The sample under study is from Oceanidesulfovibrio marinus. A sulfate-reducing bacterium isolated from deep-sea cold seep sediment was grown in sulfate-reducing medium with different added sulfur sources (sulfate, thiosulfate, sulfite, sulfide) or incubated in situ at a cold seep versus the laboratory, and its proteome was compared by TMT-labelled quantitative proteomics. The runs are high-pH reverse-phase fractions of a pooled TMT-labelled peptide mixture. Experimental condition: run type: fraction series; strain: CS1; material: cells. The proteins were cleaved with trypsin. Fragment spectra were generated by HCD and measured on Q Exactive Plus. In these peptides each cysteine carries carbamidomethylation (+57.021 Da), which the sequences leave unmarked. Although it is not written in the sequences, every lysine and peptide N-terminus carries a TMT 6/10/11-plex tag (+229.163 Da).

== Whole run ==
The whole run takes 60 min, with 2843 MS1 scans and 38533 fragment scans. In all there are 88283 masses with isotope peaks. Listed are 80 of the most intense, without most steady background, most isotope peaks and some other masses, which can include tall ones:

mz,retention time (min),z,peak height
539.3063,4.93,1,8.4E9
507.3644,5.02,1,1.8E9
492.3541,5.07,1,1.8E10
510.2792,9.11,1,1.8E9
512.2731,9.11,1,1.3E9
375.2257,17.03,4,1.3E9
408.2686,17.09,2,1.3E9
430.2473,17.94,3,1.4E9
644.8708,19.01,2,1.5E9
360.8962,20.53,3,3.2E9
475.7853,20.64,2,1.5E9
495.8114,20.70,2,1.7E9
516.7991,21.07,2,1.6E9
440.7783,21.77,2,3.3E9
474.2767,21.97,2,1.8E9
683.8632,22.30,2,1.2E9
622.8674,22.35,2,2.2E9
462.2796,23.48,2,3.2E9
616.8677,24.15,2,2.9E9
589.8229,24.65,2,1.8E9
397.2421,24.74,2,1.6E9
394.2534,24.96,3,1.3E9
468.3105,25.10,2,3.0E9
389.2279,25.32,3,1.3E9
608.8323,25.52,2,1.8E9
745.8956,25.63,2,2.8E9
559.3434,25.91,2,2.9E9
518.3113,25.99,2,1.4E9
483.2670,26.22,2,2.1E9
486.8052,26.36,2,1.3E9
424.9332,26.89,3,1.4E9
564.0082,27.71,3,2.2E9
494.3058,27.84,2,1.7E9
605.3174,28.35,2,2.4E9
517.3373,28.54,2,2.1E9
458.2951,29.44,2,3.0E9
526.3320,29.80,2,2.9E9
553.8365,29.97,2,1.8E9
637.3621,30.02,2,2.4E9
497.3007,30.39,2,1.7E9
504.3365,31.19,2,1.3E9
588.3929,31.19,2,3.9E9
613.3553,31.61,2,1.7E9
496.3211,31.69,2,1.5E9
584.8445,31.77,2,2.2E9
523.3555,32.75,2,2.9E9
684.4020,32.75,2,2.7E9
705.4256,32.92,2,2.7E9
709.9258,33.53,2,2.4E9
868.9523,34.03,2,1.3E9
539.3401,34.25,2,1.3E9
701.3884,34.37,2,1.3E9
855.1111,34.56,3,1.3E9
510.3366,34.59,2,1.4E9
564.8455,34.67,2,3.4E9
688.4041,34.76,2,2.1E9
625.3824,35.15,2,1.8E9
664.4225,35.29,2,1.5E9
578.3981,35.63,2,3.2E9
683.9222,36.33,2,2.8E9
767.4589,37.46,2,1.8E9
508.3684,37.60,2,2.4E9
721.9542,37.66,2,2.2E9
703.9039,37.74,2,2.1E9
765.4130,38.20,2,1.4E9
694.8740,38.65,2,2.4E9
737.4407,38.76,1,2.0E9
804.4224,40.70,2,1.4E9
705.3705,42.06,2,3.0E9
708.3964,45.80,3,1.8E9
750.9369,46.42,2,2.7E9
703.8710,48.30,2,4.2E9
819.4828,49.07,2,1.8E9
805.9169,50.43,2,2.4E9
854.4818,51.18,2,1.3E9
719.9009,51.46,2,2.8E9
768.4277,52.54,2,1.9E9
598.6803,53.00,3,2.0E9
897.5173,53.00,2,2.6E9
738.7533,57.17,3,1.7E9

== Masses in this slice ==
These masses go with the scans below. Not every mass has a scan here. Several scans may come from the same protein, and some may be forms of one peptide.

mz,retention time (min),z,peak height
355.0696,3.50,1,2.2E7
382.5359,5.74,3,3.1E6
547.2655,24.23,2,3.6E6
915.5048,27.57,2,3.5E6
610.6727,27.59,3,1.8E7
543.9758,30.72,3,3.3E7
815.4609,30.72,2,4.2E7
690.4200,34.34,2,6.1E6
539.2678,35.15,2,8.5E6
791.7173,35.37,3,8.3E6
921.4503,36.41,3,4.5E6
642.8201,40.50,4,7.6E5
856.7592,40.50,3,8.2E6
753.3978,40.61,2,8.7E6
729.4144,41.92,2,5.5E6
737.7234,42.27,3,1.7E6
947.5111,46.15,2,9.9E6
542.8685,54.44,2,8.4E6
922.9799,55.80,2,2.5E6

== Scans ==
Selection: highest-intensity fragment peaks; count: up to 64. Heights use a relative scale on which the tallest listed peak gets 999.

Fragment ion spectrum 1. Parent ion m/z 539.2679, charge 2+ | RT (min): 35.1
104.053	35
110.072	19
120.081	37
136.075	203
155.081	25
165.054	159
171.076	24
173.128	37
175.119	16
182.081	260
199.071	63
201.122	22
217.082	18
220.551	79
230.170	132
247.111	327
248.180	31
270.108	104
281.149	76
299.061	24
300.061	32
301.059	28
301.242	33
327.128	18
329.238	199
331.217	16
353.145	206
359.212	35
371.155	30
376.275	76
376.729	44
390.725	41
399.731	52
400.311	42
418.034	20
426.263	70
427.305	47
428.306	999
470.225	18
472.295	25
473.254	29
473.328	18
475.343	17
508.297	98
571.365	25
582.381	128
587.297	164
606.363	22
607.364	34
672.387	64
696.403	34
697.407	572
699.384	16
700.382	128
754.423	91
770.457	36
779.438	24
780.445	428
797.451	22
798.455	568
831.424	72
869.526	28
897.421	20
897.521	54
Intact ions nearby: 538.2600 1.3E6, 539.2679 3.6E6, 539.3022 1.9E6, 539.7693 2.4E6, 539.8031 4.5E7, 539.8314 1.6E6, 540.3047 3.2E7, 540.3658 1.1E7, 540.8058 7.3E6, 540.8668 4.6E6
Possible peptides: not identified

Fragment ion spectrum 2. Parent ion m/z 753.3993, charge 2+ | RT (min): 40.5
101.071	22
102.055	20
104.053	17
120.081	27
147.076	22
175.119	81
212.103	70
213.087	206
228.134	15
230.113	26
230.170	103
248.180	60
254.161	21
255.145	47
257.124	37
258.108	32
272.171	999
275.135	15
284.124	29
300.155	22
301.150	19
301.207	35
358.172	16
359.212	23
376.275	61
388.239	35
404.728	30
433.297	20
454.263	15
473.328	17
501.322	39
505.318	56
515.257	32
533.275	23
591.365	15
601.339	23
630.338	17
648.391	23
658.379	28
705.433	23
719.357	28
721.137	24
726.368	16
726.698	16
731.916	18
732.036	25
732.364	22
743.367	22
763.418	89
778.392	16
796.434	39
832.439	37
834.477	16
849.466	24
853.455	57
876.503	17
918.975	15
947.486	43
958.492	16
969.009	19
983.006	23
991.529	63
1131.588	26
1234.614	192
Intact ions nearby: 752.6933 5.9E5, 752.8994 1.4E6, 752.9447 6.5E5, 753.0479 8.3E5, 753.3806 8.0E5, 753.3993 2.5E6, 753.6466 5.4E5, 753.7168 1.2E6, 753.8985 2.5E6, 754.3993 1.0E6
Possible peptides:
1. ASIFDLDQDPR, 0.90
Peak identities:
| m/z | ion |
|---|---|
| 101.071 | Imm-Q |
| 120.081 | Imm-F |
| 175.119 | y1 |
| 213.087 | internal DP |
| 230.170 | whole tag |
| 254.161 | y2-18 |
| 255.145 | y2-17 |
| 272.171 | y2 |
| 301.207 | b1 |
| 388.239 | b2 |
| 473.328 | a3 |
| 501.322 | b3 |
| 515.257 | y4 |
| 648.391 | b4 |
| 743.367 | y6 |
| 763.418 | b5 |
| 876.503 | b6 |
| 991.529 | b7 |
| 1234.614 | b9 |

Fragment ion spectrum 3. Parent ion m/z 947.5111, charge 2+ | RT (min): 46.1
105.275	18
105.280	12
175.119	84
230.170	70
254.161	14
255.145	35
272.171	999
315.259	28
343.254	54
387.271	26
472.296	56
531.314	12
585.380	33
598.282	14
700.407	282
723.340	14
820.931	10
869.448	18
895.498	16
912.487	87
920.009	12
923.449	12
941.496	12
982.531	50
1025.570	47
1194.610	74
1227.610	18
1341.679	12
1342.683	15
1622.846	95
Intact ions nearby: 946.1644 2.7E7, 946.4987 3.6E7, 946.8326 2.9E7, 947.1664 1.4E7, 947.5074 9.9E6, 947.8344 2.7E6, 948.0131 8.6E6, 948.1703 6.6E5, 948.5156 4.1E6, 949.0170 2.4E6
Possible peptides:
1. LELDPDLPSIQGDPR, 0.99
Peak identities:
| m/z | ion |
|---|---|
| 175.119 | y1 |
| 230.170 | whole tag |
| 254.161 | y2-18 |
| 255.145 | y2-17 |
| 272.171 | y2 |
| 315.259 | a1 |
| 343.254 | b1 |
| 472.296 | b2 |
| 585.380 | b3 |
| 598.282 | internal PSIQGD |
| 700.407 | b4 |
| 869.448 | y8 |
| 912.487 | b6 |
| 982.531 | y9 |
| 1025.570 | b7 |
| 1194.610 | y11 |
| 1622.846 | b13 |

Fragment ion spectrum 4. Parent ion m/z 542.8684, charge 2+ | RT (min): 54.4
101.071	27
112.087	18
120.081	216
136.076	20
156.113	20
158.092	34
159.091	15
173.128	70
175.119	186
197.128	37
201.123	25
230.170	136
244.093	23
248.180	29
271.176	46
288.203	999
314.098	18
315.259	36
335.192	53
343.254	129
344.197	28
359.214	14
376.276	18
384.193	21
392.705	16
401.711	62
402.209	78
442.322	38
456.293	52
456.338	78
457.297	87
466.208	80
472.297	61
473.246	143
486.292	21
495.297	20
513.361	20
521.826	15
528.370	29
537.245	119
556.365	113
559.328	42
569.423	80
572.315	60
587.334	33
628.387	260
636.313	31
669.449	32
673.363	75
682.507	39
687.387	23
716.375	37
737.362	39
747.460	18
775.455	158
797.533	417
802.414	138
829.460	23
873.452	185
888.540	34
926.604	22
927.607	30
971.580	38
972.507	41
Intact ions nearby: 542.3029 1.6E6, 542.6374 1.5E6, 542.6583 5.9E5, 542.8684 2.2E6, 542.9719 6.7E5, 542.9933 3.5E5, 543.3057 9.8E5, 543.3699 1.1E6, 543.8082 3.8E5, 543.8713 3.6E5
Possible peptides:
1. LLLLDIR, 0.98
Peak identities:
| m/z | ion |
|---|---|
| 112.087 | Imm-R-17 |
| 158.092 | y1-17 |
| 175.119 | y1 |
| 230.170 | whole tag |
| 271.176 | y2-17 |
| 288.203 | y2 |
| 315.259 | a1 |
| 343.254 | b1 |
| 456.338 | b2 |
| 569.423 | b3 |
| 682.507 | b4 |
| 797.533 | b5 |
Probably co-isolated: LVADFLTVAGM(+15.99)SR, 3+, precursor 542.30. Ions: b2 442.322, y4 466.208, b3 513.361, y5 537.245, b4 628.387, y6 636.313, y7 737.362, b5 775.455, b6 888.540

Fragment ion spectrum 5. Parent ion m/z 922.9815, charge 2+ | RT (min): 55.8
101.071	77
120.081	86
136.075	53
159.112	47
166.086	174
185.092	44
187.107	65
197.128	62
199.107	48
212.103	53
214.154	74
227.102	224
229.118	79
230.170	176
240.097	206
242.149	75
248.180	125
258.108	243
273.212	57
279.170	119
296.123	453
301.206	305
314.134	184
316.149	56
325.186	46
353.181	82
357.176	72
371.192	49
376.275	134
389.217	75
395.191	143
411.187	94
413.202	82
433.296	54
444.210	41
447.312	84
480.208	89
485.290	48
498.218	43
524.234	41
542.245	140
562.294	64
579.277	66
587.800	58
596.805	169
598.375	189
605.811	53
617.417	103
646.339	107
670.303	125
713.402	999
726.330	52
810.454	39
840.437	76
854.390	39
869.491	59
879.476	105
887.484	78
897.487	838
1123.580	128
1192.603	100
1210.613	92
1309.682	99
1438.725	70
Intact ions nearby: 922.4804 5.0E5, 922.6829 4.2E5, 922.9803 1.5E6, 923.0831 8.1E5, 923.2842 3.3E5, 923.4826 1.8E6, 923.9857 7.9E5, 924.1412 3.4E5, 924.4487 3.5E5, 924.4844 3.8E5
Possible peptides:
1. APSLDPSPESVEQLF, 0.99
Peak identities:
| m/z | ion |
|---|---|
| 101.071 | Imm-Q |
| 120.081 | Imm-F |
| 159.112 | internal SV-28 |
| 166.086 | y1 |
| 185.092 | internal PS |
| 187.107 | internal SV |
| 199.107 | internal PE-28 |
| 214.154 | internal QL-28 |
| 227.102 | internal PE |
| 229.118 | internal LD |
| 230.170 | whole tag |
| 240.097 | internal EQ-18 |
| 242.149 | internal QL |
| 258.108 | internal EQ |
| 273.212 | a1 |
| 279.170 | y2 |
| 296.123 | internal SPE-18 |
| 301.206 | b1 |
| 314.134 | internal SPE |
| 316.149 | internal SLD |
| 353.181 | internal EQL-18 |
| 357.176 | internal VEQ |
| 371.192 | internal EQL |
| 389.217 | y3-18 |
| 411.187 | internal PSPE |
| 413.202 | internal PSLD |
| 444.210 | internal SVEQ |
| 485.290 | b3 |
| 498.218 | internal PSPES |
| 542.245 | internal PESVE |
| 598.375 | b4 |
| 670.303 | internal PESVEQ |
| 713.402 | b5 |
| 810.454 | b6 |
| 869.491 | a7 |
| 879.476 | b7-18 |
| 897.487 | b7 |
| 1123.580 | b9 |
| 1192.603 | b10-18 |
| 1210.613 | b10 |
| 1309.682 | b11 |
| 1438.725 | b12 |

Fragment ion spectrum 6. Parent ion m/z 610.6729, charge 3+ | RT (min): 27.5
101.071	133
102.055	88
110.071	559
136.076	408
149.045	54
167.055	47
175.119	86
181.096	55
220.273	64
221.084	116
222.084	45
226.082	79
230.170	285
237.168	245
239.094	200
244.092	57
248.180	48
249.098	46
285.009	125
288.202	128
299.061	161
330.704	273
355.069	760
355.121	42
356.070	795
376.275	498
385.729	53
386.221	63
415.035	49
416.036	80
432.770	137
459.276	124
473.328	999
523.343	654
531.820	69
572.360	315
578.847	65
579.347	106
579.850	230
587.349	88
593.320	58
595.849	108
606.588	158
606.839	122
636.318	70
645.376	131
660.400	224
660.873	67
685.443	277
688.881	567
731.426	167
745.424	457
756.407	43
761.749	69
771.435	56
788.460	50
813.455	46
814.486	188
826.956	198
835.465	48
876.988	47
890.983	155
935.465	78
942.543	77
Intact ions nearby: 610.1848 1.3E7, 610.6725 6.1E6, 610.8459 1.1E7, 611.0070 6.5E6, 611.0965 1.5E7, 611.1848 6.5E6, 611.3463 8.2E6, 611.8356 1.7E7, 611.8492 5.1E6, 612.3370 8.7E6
Possible peptides:
1. TQLLEQNEGDPK, 0.99
Peak identities:
| m/z | ion |
|---|---|
| 101.071 | Imm-Q |
| 102.055 | Imm-E |
| 230.170 | whole tag |
| 237.168 | y2^2+ |
| 376.275 | y1 |
| 459.276 | b2 |
| 473.328 | y2 |
| 572.360 | b3 |
| 645.376 | y4 |
| 685.443 | b4 |
| 756.407 | y5-18 |
| 814.486 | b5 |
| 942.543 | b6 |

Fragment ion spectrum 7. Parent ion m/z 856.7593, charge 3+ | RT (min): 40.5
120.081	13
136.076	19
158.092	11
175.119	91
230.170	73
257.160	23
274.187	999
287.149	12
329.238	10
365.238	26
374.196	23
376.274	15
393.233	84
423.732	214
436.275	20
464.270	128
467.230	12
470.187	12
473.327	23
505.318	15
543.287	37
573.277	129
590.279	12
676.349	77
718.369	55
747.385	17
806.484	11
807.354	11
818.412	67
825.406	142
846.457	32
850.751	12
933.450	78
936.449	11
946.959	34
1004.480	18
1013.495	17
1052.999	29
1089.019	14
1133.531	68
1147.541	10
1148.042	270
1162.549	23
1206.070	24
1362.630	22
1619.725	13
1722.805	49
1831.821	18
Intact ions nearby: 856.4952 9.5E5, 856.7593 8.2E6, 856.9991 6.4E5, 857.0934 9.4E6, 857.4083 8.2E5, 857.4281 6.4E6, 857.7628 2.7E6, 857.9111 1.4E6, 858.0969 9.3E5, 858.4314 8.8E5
Possible peptides:
1. YAPDAADAEPTYLDFRPGDVR, 0.99
Peak identities:
| m/z | ion |
|---|---|
| 120.081 | Imm-F |
| 136.076 | Imm-Y |
| 158.092 | y1-17 |
| 175.119 | y1 |
| 230.170 | whole tag |
| 257.160 | y2-17 |
| 274.187 | y2 |
| 365.238 | a1 |
| 393.233 | b1 |
| 423.732 | y7^2+ |
| 436.275 | a2 |
| 464.270 | b2 |
| 470.187 | internal PDAAD |
| 543.287 | y5 |
| 590.279 | internal PTYLD |
| 676.349 | b4 |
| 718.369 | y12^2+ |
| 747.385 | b5 |
| 846.457 | y7 |
| 850.751 | precursor-18^3+ |
| 933.450 | b7 |
| 946.959 | y17^2+ |
| 1004.480 | b8 |
| 1013.495 | b16^2+ |
| 1052.999 | y19^2+ |
| 1133.531 | b9 |
| 1148.042 | b19^2+ |
| 1722.805 | b14 |

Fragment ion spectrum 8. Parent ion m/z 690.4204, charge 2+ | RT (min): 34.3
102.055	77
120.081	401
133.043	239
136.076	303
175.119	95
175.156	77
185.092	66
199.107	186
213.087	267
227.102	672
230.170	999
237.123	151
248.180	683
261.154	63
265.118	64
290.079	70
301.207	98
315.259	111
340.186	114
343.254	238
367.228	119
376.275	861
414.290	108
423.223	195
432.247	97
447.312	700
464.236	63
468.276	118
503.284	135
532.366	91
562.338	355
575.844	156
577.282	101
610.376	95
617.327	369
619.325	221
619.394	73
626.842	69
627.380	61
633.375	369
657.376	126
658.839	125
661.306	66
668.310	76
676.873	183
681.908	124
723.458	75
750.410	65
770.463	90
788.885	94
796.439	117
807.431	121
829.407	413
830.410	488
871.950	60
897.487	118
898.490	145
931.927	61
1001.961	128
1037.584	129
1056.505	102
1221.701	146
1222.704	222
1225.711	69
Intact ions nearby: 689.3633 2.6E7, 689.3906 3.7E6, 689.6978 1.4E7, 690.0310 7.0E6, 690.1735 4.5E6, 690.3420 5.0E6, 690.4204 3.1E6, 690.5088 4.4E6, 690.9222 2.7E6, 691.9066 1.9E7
Possible peptides:
1. LANELYAK, 0.99
Peak identities:
| m/z | ion |
|---|---|
| 102.055 | Imm-E |
| 136.076 | Imm-Y |
| 230.170 | whole tag |
| 315.259 | a1 |
| 343.254 | b1 |
| 376.275 | y1 |
| 414.290 | b2 |
| 447.312 | y2 |
| 610.376 | y3 |
| 657.376 | b4 |
| 681.908 | precursor-17^2+ |
| 723.458 | y4 |
| 770.463 | b5 |
| 1037.584 | y7 |

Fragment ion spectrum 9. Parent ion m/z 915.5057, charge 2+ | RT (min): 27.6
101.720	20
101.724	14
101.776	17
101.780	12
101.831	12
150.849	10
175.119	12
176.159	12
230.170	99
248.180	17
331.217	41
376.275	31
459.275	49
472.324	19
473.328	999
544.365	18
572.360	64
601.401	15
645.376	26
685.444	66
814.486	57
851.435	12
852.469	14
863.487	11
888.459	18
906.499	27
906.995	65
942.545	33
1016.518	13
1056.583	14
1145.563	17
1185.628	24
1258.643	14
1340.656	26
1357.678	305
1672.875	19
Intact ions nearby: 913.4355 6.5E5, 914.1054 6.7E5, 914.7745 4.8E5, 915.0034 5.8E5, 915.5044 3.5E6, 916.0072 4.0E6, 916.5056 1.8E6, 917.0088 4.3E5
The same neutral mass as scan 6, at another charge and at about the same time. The peaks in common include scan 6's b2, b3, b4, b5, b6, y1, y2 and y4.
Possible peptides:
1. TQLLEQNEGDPK, 0.99
Peak identities:
| m/z | ion |
|---|---|
| 230.170 | whole tag |
| 331.217 | b1 |
| 376.275 | y1 |
| 459.275 | b2 |
| 473.328 | y2 |
| 544.365 | a3 |
| 572.360 | b3 |
| 645.376 | y4 |
| 685.444 | b4 |
| 814.486 | b5 |
| 888.459 | y6 |
| 906.499 | precursor-18^2+ |
| 906.995 | precursor-17^2+ |
| 942.545 | b6 |
| 1016.518 | y7 |
| 1056.583 | b7 |
| 1145.563 | y8 |
| 1185.628 | b8 |
| 1258.643 | y9 |
| 1340.656 | b10-17 |
| 1357.678 | b10 |

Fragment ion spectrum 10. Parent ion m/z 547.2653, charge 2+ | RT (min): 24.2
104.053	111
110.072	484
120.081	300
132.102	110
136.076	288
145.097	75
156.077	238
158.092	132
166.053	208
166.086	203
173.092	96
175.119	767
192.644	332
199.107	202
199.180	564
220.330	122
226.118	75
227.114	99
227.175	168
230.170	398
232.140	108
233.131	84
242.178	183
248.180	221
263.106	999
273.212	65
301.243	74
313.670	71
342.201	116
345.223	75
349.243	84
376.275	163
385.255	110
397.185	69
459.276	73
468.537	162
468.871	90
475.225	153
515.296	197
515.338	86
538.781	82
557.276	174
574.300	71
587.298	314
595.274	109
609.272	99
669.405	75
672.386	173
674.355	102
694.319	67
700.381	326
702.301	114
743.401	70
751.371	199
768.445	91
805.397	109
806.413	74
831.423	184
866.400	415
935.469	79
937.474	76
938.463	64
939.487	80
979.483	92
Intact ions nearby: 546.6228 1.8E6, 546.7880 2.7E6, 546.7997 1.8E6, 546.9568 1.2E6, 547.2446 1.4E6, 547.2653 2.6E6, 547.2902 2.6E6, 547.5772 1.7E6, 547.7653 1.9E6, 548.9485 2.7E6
Possible peptides:
1. ENNIMPM(+15.99), 0.95
Peak identities:
| m/z | ion |
|---|---|
| 104.053 | Imm-M |
| 166.053 | y1 |
| 199.107 | y2-64 |
| 230.170 | whole tag |
| 263.106 | y2 |
| 557.276 | y5-64 |
| 587.298 | b3 |
| 672.386 | a4 |
| 700.381 | b4 |
| 831.423 | b5 |

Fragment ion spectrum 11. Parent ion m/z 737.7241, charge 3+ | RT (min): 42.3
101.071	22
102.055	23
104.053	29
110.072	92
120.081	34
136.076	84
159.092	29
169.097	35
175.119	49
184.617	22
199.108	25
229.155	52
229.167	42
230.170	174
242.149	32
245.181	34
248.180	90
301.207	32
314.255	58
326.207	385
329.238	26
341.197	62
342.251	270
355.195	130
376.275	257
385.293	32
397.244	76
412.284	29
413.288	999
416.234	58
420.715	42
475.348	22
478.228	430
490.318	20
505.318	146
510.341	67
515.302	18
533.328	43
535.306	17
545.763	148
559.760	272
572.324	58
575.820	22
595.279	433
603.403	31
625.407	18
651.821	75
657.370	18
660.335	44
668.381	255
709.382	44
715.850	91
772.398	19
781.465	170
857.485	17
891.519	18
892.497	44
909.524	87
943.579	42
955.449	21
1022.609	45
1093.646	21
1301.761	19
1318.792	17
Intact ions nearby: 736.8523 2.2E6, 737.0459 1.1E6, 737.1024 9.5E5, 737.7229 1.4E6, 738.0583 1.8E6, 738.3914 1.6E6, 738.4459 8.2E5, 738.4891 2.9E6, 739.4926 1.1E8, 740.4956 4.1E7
Possible peptides:
1. ADVGHMDYALQLYEK, 0.99
Peak identities:
| m/z | ion |
|---|---|
| 101.071 | Imm-Q |
| 102.055 | Imm-E |
| 104.053 | Imm-M |
| 110.072 | Imm-H |
| 136.076 | Imm-Y |
| 230.170 | whole tag |
| 242.149 | internal LQ |
| 301.207 | b1 |
| 355.195 | b5^2+ |
| 376.275 | y1 |
| 416.234 | b2 |
| 420.715 | b6^2+ |
| 478.228 | b7^2+ |
| 505.318 | y2 |
| 515.302 | b3 |
| 559.760 | b8^2+ |
| 572.324 | b4 |
| 595.279 | b9^2+ |
| 651.821 | b10^2+ |
| 668.381 | y3 |
| 709.382 | b5 |
| 715.850 | b11^2+ |
| 772.398 | b12^2+ |
| 781.465 | y4 |
| 891.519 | y5-18 |
| 892.497 | y5-17 |
| 909.524 | y5 |
| 955.449 | b7 |
| 1022.609 | y6 |
| 1093.646 | y7 |

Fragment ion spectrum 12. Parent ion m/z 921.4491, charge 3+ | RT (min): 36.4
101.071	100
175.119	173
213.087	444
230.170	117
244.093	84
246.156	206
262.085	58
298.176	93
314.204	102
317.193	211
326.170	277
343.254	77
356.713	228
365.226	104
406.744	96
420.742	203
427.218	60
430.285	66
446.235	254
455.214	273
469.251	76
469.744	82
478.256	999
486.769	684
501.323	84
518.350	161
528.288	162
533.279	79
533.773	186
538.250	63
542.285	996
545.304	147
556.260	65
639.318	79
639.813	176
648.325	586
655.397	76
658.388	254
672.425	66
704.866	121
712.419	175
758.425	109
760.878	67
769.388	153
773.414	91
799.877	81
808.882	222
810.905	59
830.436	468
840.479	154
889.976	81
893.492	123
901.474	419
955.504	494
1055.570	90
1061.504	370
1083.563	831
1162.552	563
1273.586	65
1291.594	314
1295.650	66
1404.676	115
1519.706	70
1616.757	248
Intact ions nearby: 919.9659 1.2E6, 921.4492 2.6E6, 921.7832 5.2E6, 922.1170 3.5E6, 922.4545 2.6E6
Possible peptides: no peptide assigned

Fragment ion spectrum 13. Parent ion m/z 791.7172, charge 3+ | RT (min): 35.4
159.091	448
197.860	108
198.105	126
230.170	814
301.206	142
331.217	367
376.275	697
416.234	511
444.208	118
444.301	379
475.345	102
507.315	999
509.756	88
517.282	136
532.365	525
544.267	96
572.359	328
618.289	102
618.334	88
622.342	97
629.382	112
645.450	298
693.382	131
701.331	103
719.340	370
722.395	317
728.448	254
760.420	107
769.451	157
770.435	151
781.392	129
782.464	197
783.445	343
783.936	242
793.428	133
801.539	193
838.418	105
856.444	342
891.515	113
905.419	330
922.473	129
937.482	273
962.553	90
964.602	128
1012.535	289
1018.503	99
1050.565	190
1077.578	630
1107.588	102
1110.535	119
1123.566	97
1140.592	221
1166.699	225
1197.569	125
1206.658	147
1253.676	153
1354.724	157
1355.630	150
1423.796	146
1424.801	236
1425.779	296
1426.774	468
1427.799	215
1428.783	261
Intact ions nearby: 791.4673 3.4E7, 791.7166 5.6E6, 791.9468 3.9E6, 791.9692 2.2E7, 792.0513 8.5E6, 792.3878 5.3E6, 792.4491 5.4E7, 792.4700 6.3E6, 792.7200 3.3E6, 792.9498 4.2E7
Possible peptides:
1. DSGETWISASGMEAPEHLAR, 0.90
Peak identities:
| m/z | ion |
|---|---|
| 159.091 | Imm-W |
| 230.170 | whole tag |
| 618.289 | b4 |
| 701.331 | b5-18 |
| 719.340 | b5 |
| 722.395 | y6 |
| 793.428 | y7 |
| 905.419 | b6 |
| 922.473 | y8 |
| 1018.503 | b7 |
| 1110.535 | y10 |
| 1197.569 | y11 |
| 1355.630 | y13 |

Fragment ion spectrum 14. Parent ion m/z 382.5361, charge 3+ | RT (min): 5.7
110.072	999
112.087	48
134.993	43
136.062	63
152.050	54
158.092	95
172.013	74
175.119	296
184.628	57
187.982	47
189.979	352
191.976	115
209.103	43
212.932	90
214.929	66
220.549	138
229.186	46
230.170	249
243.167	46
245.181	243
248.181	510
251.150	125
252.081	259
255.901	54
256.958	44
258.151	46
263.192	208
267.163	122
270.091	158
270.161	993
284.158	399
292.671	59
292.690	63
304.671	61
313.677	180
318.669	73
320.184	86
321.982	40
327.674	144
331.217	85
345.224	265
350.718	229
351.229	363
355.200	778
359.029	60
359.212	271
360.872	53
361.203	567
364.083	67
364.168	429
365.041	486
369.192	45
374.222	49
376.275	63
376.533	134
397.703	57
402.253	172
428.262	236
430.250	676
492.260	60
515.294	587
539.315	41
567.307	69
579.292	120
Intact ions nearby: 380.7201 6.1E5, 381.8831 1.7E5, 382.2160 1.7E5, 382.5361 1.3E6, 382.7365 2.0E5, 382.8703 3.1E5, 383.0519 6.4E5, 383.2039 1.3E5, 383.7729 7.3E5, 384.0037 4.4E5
Possible peptides:
1. EAHSM(+15.99)GIR, 0.99
Peak identities:
| m/z | ion |
|---|---|
| 110.072 | Imm-H |
| 112.087 | Imm-R-17 |
| 158.092 | y1-17 |
| 175.119 | y1 |
| 230.170 | whole tag |
| 284.158 | b3^2+ |
| 318.669 | b4-18^2+ |
| 327.674 | b4^2+ |
| 331.217 | a1 |
| 345.224 | y3 |
| 359.212 | b1 |
| 361.203 | precursor-64^3+ |
| 376.533 | precursor-18^3+ |
| 402.253 | a2 |
| 428.262 | y4-64 |
| 430.250 | b2 |
| 492.260 | y4 |
| 515.294 | y5-64 |
| 539.315 | a3 |
| 567.307 | b3 |
| 579.292 | y5 |

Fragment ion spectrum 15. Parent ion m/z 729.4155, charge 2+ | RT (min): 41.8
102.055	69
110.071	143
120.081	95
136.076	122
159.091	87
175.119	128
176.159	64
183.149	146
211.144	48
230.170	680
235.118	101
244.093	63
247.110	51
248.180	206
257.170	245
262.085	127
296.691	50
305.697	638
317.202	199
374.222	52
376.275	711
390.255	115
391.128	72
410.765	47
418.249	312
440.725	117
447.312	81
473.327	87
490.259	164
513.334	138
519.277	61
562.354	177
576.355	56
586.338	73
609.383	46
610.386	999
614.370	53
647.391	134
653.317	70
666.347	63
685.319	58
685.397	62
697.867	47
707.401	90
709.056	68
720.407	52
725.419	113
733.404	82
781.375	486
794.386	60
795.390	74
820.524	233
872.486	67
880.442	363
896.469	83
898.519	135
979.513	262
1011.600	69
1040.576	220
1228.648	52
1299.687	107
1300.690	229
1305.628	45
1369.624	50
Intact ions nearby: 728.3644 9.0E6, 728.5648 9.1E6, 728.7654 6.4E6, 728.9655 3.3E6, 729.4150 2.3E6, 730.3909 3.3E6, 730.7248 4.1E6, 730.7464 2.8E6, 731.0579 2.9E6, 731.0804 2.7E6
Possible peptides:
1. STPAFYWK, 0.99
Peak identities:
| m/z | ion |
|---|---|
| 120.081 | Imm-F |
| 136.076 | Imm-Y |
| 159.091 | Imm-W |
| 230.170 | whole tag |
| 317.202 | b1 |
| 376.275 | y1 |
| 390.255 | a2 |
| 418.249 | b2 |
| 562.354 | y2 |
| 586.338 | b4 |
| 720.407 | precursor-18^2+ |
| 725.419 | y3 |
| 733.404 | b5 |
| 872.486 | y4 |
| 896.469 | b6 |
| 1040.576 | y6 |
Probably co-isolated: MSAFDVVM(+15.99)NEPIPHK, 3+, precursor 730.39. Ions: y2 513.334, b3 519.277, y3 610.386, b4 666.347, b5 781.375, y5 820.524, b6 880.442, b7 979.513, b10 1369.624

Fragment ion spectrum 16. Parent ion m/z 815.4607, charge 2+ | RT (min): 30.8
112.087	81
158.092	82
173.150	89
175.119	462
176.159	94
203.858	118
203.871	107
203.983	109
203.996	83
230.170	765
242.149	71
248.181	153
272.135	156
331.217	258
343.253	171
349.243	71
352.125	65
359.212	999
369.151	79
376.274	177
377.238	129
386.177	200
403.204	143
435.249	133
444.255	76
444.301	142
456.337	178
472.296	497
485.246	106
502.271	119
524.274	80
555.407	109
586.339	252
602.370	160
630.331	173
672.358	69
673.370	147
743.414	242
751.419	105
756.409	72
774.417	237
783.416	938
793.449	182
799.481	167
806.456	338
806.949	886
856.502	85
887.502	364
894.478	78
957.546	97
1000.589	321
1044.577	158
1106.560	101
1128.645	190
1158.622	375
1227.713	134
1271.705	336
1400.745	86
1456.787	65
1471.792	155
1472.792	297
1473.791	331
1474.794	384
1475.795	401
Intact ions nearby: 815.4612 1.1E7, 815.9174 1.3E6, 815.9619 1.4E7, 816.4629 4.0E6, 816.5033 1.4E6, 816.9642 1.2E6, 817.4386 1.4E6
Possible peptides:
1. EINSTIIQVNNR, 0.99
Peak identities:
| m/z | ion |
|---|---|
| 112.087 | Imm-R-17 |
| 158.092 | y1-17 |
| 175.119 | y1 |
| 230.170 | whole tag |
| 242.149 | internal IQ |
| 272.135 | y2-17 |
| 331.217 | a1 |
| 359.212 | b1 |
| 386.177 | y3-17 |
| 403.204 | y3 |
| 444.301 | a2 |
| 472.296 | b2 |
| 485.246 | y4-17 |
| 502.271 | y4 |
| 586.339 | b3 |
| 630.331 | y5 |
| 673.370 | b4 |
| 743.414 | y6 |
| 756.409 | b5-18 |
| 774.417 | b5 |
| 806.456 | precursor-18^2+ |
| 806.949 | precursor-17^2+ |
| 856.502 | y7 |
| 887.502 | b6 |
| 957.546 | y8 |
| 1000.589 | b7 |
| 1044.577 | y9 |
| 1128.645 | b8 |
| 1158.622 | y10 |
| 1227.713 | b9 |
| 1271.705 | y11 |

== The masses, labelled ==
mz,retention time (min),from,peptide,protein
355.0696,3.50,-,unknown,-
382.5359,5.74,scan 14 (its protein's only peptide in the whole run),EAHSM(+15.99)GIR,mqnE (rests on one peptide)
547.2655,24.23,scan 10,ENNIMPM(+15.99),Nitroreductase (A0ABX6NC36)
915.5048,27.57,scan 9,TQLLEQNEGDPK,histidine kinase (A0ABX6NNA0)
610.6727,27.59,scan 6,TQLLEQNEGDPK,histidine kinase (A0ABX6NNA0)
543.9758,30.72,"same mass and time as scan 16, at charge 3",EINSTIIQVNNR,indole-3-glycerol-phosphate synthase (A0ABX6NGZ5)
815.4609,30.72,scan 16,EINSTIIQVNNR,indole-3-glycerol-phosphate synthase (A0ABX6NGZ5)
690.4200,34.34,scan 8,LANELYAK,SDR family oxidoreductase (A0ABX6NCK9)
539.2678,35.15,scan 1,unknown,-
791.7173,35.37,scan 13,DSGETWISASGMEAPEHLAR,indole-3-glycerol-phosphate synthase (A0ABX6NGZ5)
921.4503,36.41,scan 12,unknown,-
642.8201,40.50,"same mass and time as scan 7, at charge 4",YAPDAADAEPTYLDFRPGDVR,SDR family oxidoreductase (A0ABX6NCK9)
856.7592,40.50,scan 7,YAPDAADAEPTYLDFRPGDVR,SDR family oxidoreductase (A0ABX6NCK9)
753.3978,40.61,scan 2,ASIFDLDQDPR,histidine kinase (A0ABX6NNA0)
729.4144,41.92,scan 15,STPAFYWK,FAD-dependent monooxygenase (A0A6P1Z9W1)
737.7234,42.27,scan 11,ADVGHMDYALQLYEK,FAD-dependent monooxygenase (A0A6P1Z9W1)
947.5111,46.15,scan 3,LELDPDLPSIQGDPR,histidine kinase (A0ABX6NNA0)
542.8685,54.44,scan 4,LLLLDIR,histidine kinase (A0ABX6NNA0)
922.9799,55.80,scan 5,APSLDPSPESVEQLF,Nitroreductase (A0ABX6NC36)

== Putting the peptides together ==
- Scans 2, 3, 4, 6 and 9: 4 peptides of histidine kinase (E8L03_20640, A0ABX6NNA0). These scans cover residues 292-302, 561-572, 634-648 and 820-826 of its 896 residues.
- Scans 5 and 10: 2 peptides of Nitroreductase (E8L03_02205, A0ABX6NC36). These scans cover residues 73-87 and 149-155 of its 263 residues.
- Scans 7 and 8: 2 peptides of SDR family oxidoreductase (E8L03_03105, A0ABX6NCK9). These scans cover residues 160-167 and 275-295 of its 339 residues.
- Scans 11 and 15: 2 peptides of FAD-dependent monooxygenase (DQK91_21200, A0A6P1Z9W1). These scans cover residues 273-280 and 329-343 of its 397 residues.
- Scans 13 and 16: 2 peptides of indole-3-glycerol-phosphate synthase (E8L03_13425, A0ABX6NGZ5). These scans cover residues 173-184 and 204-223 of its 255 residues.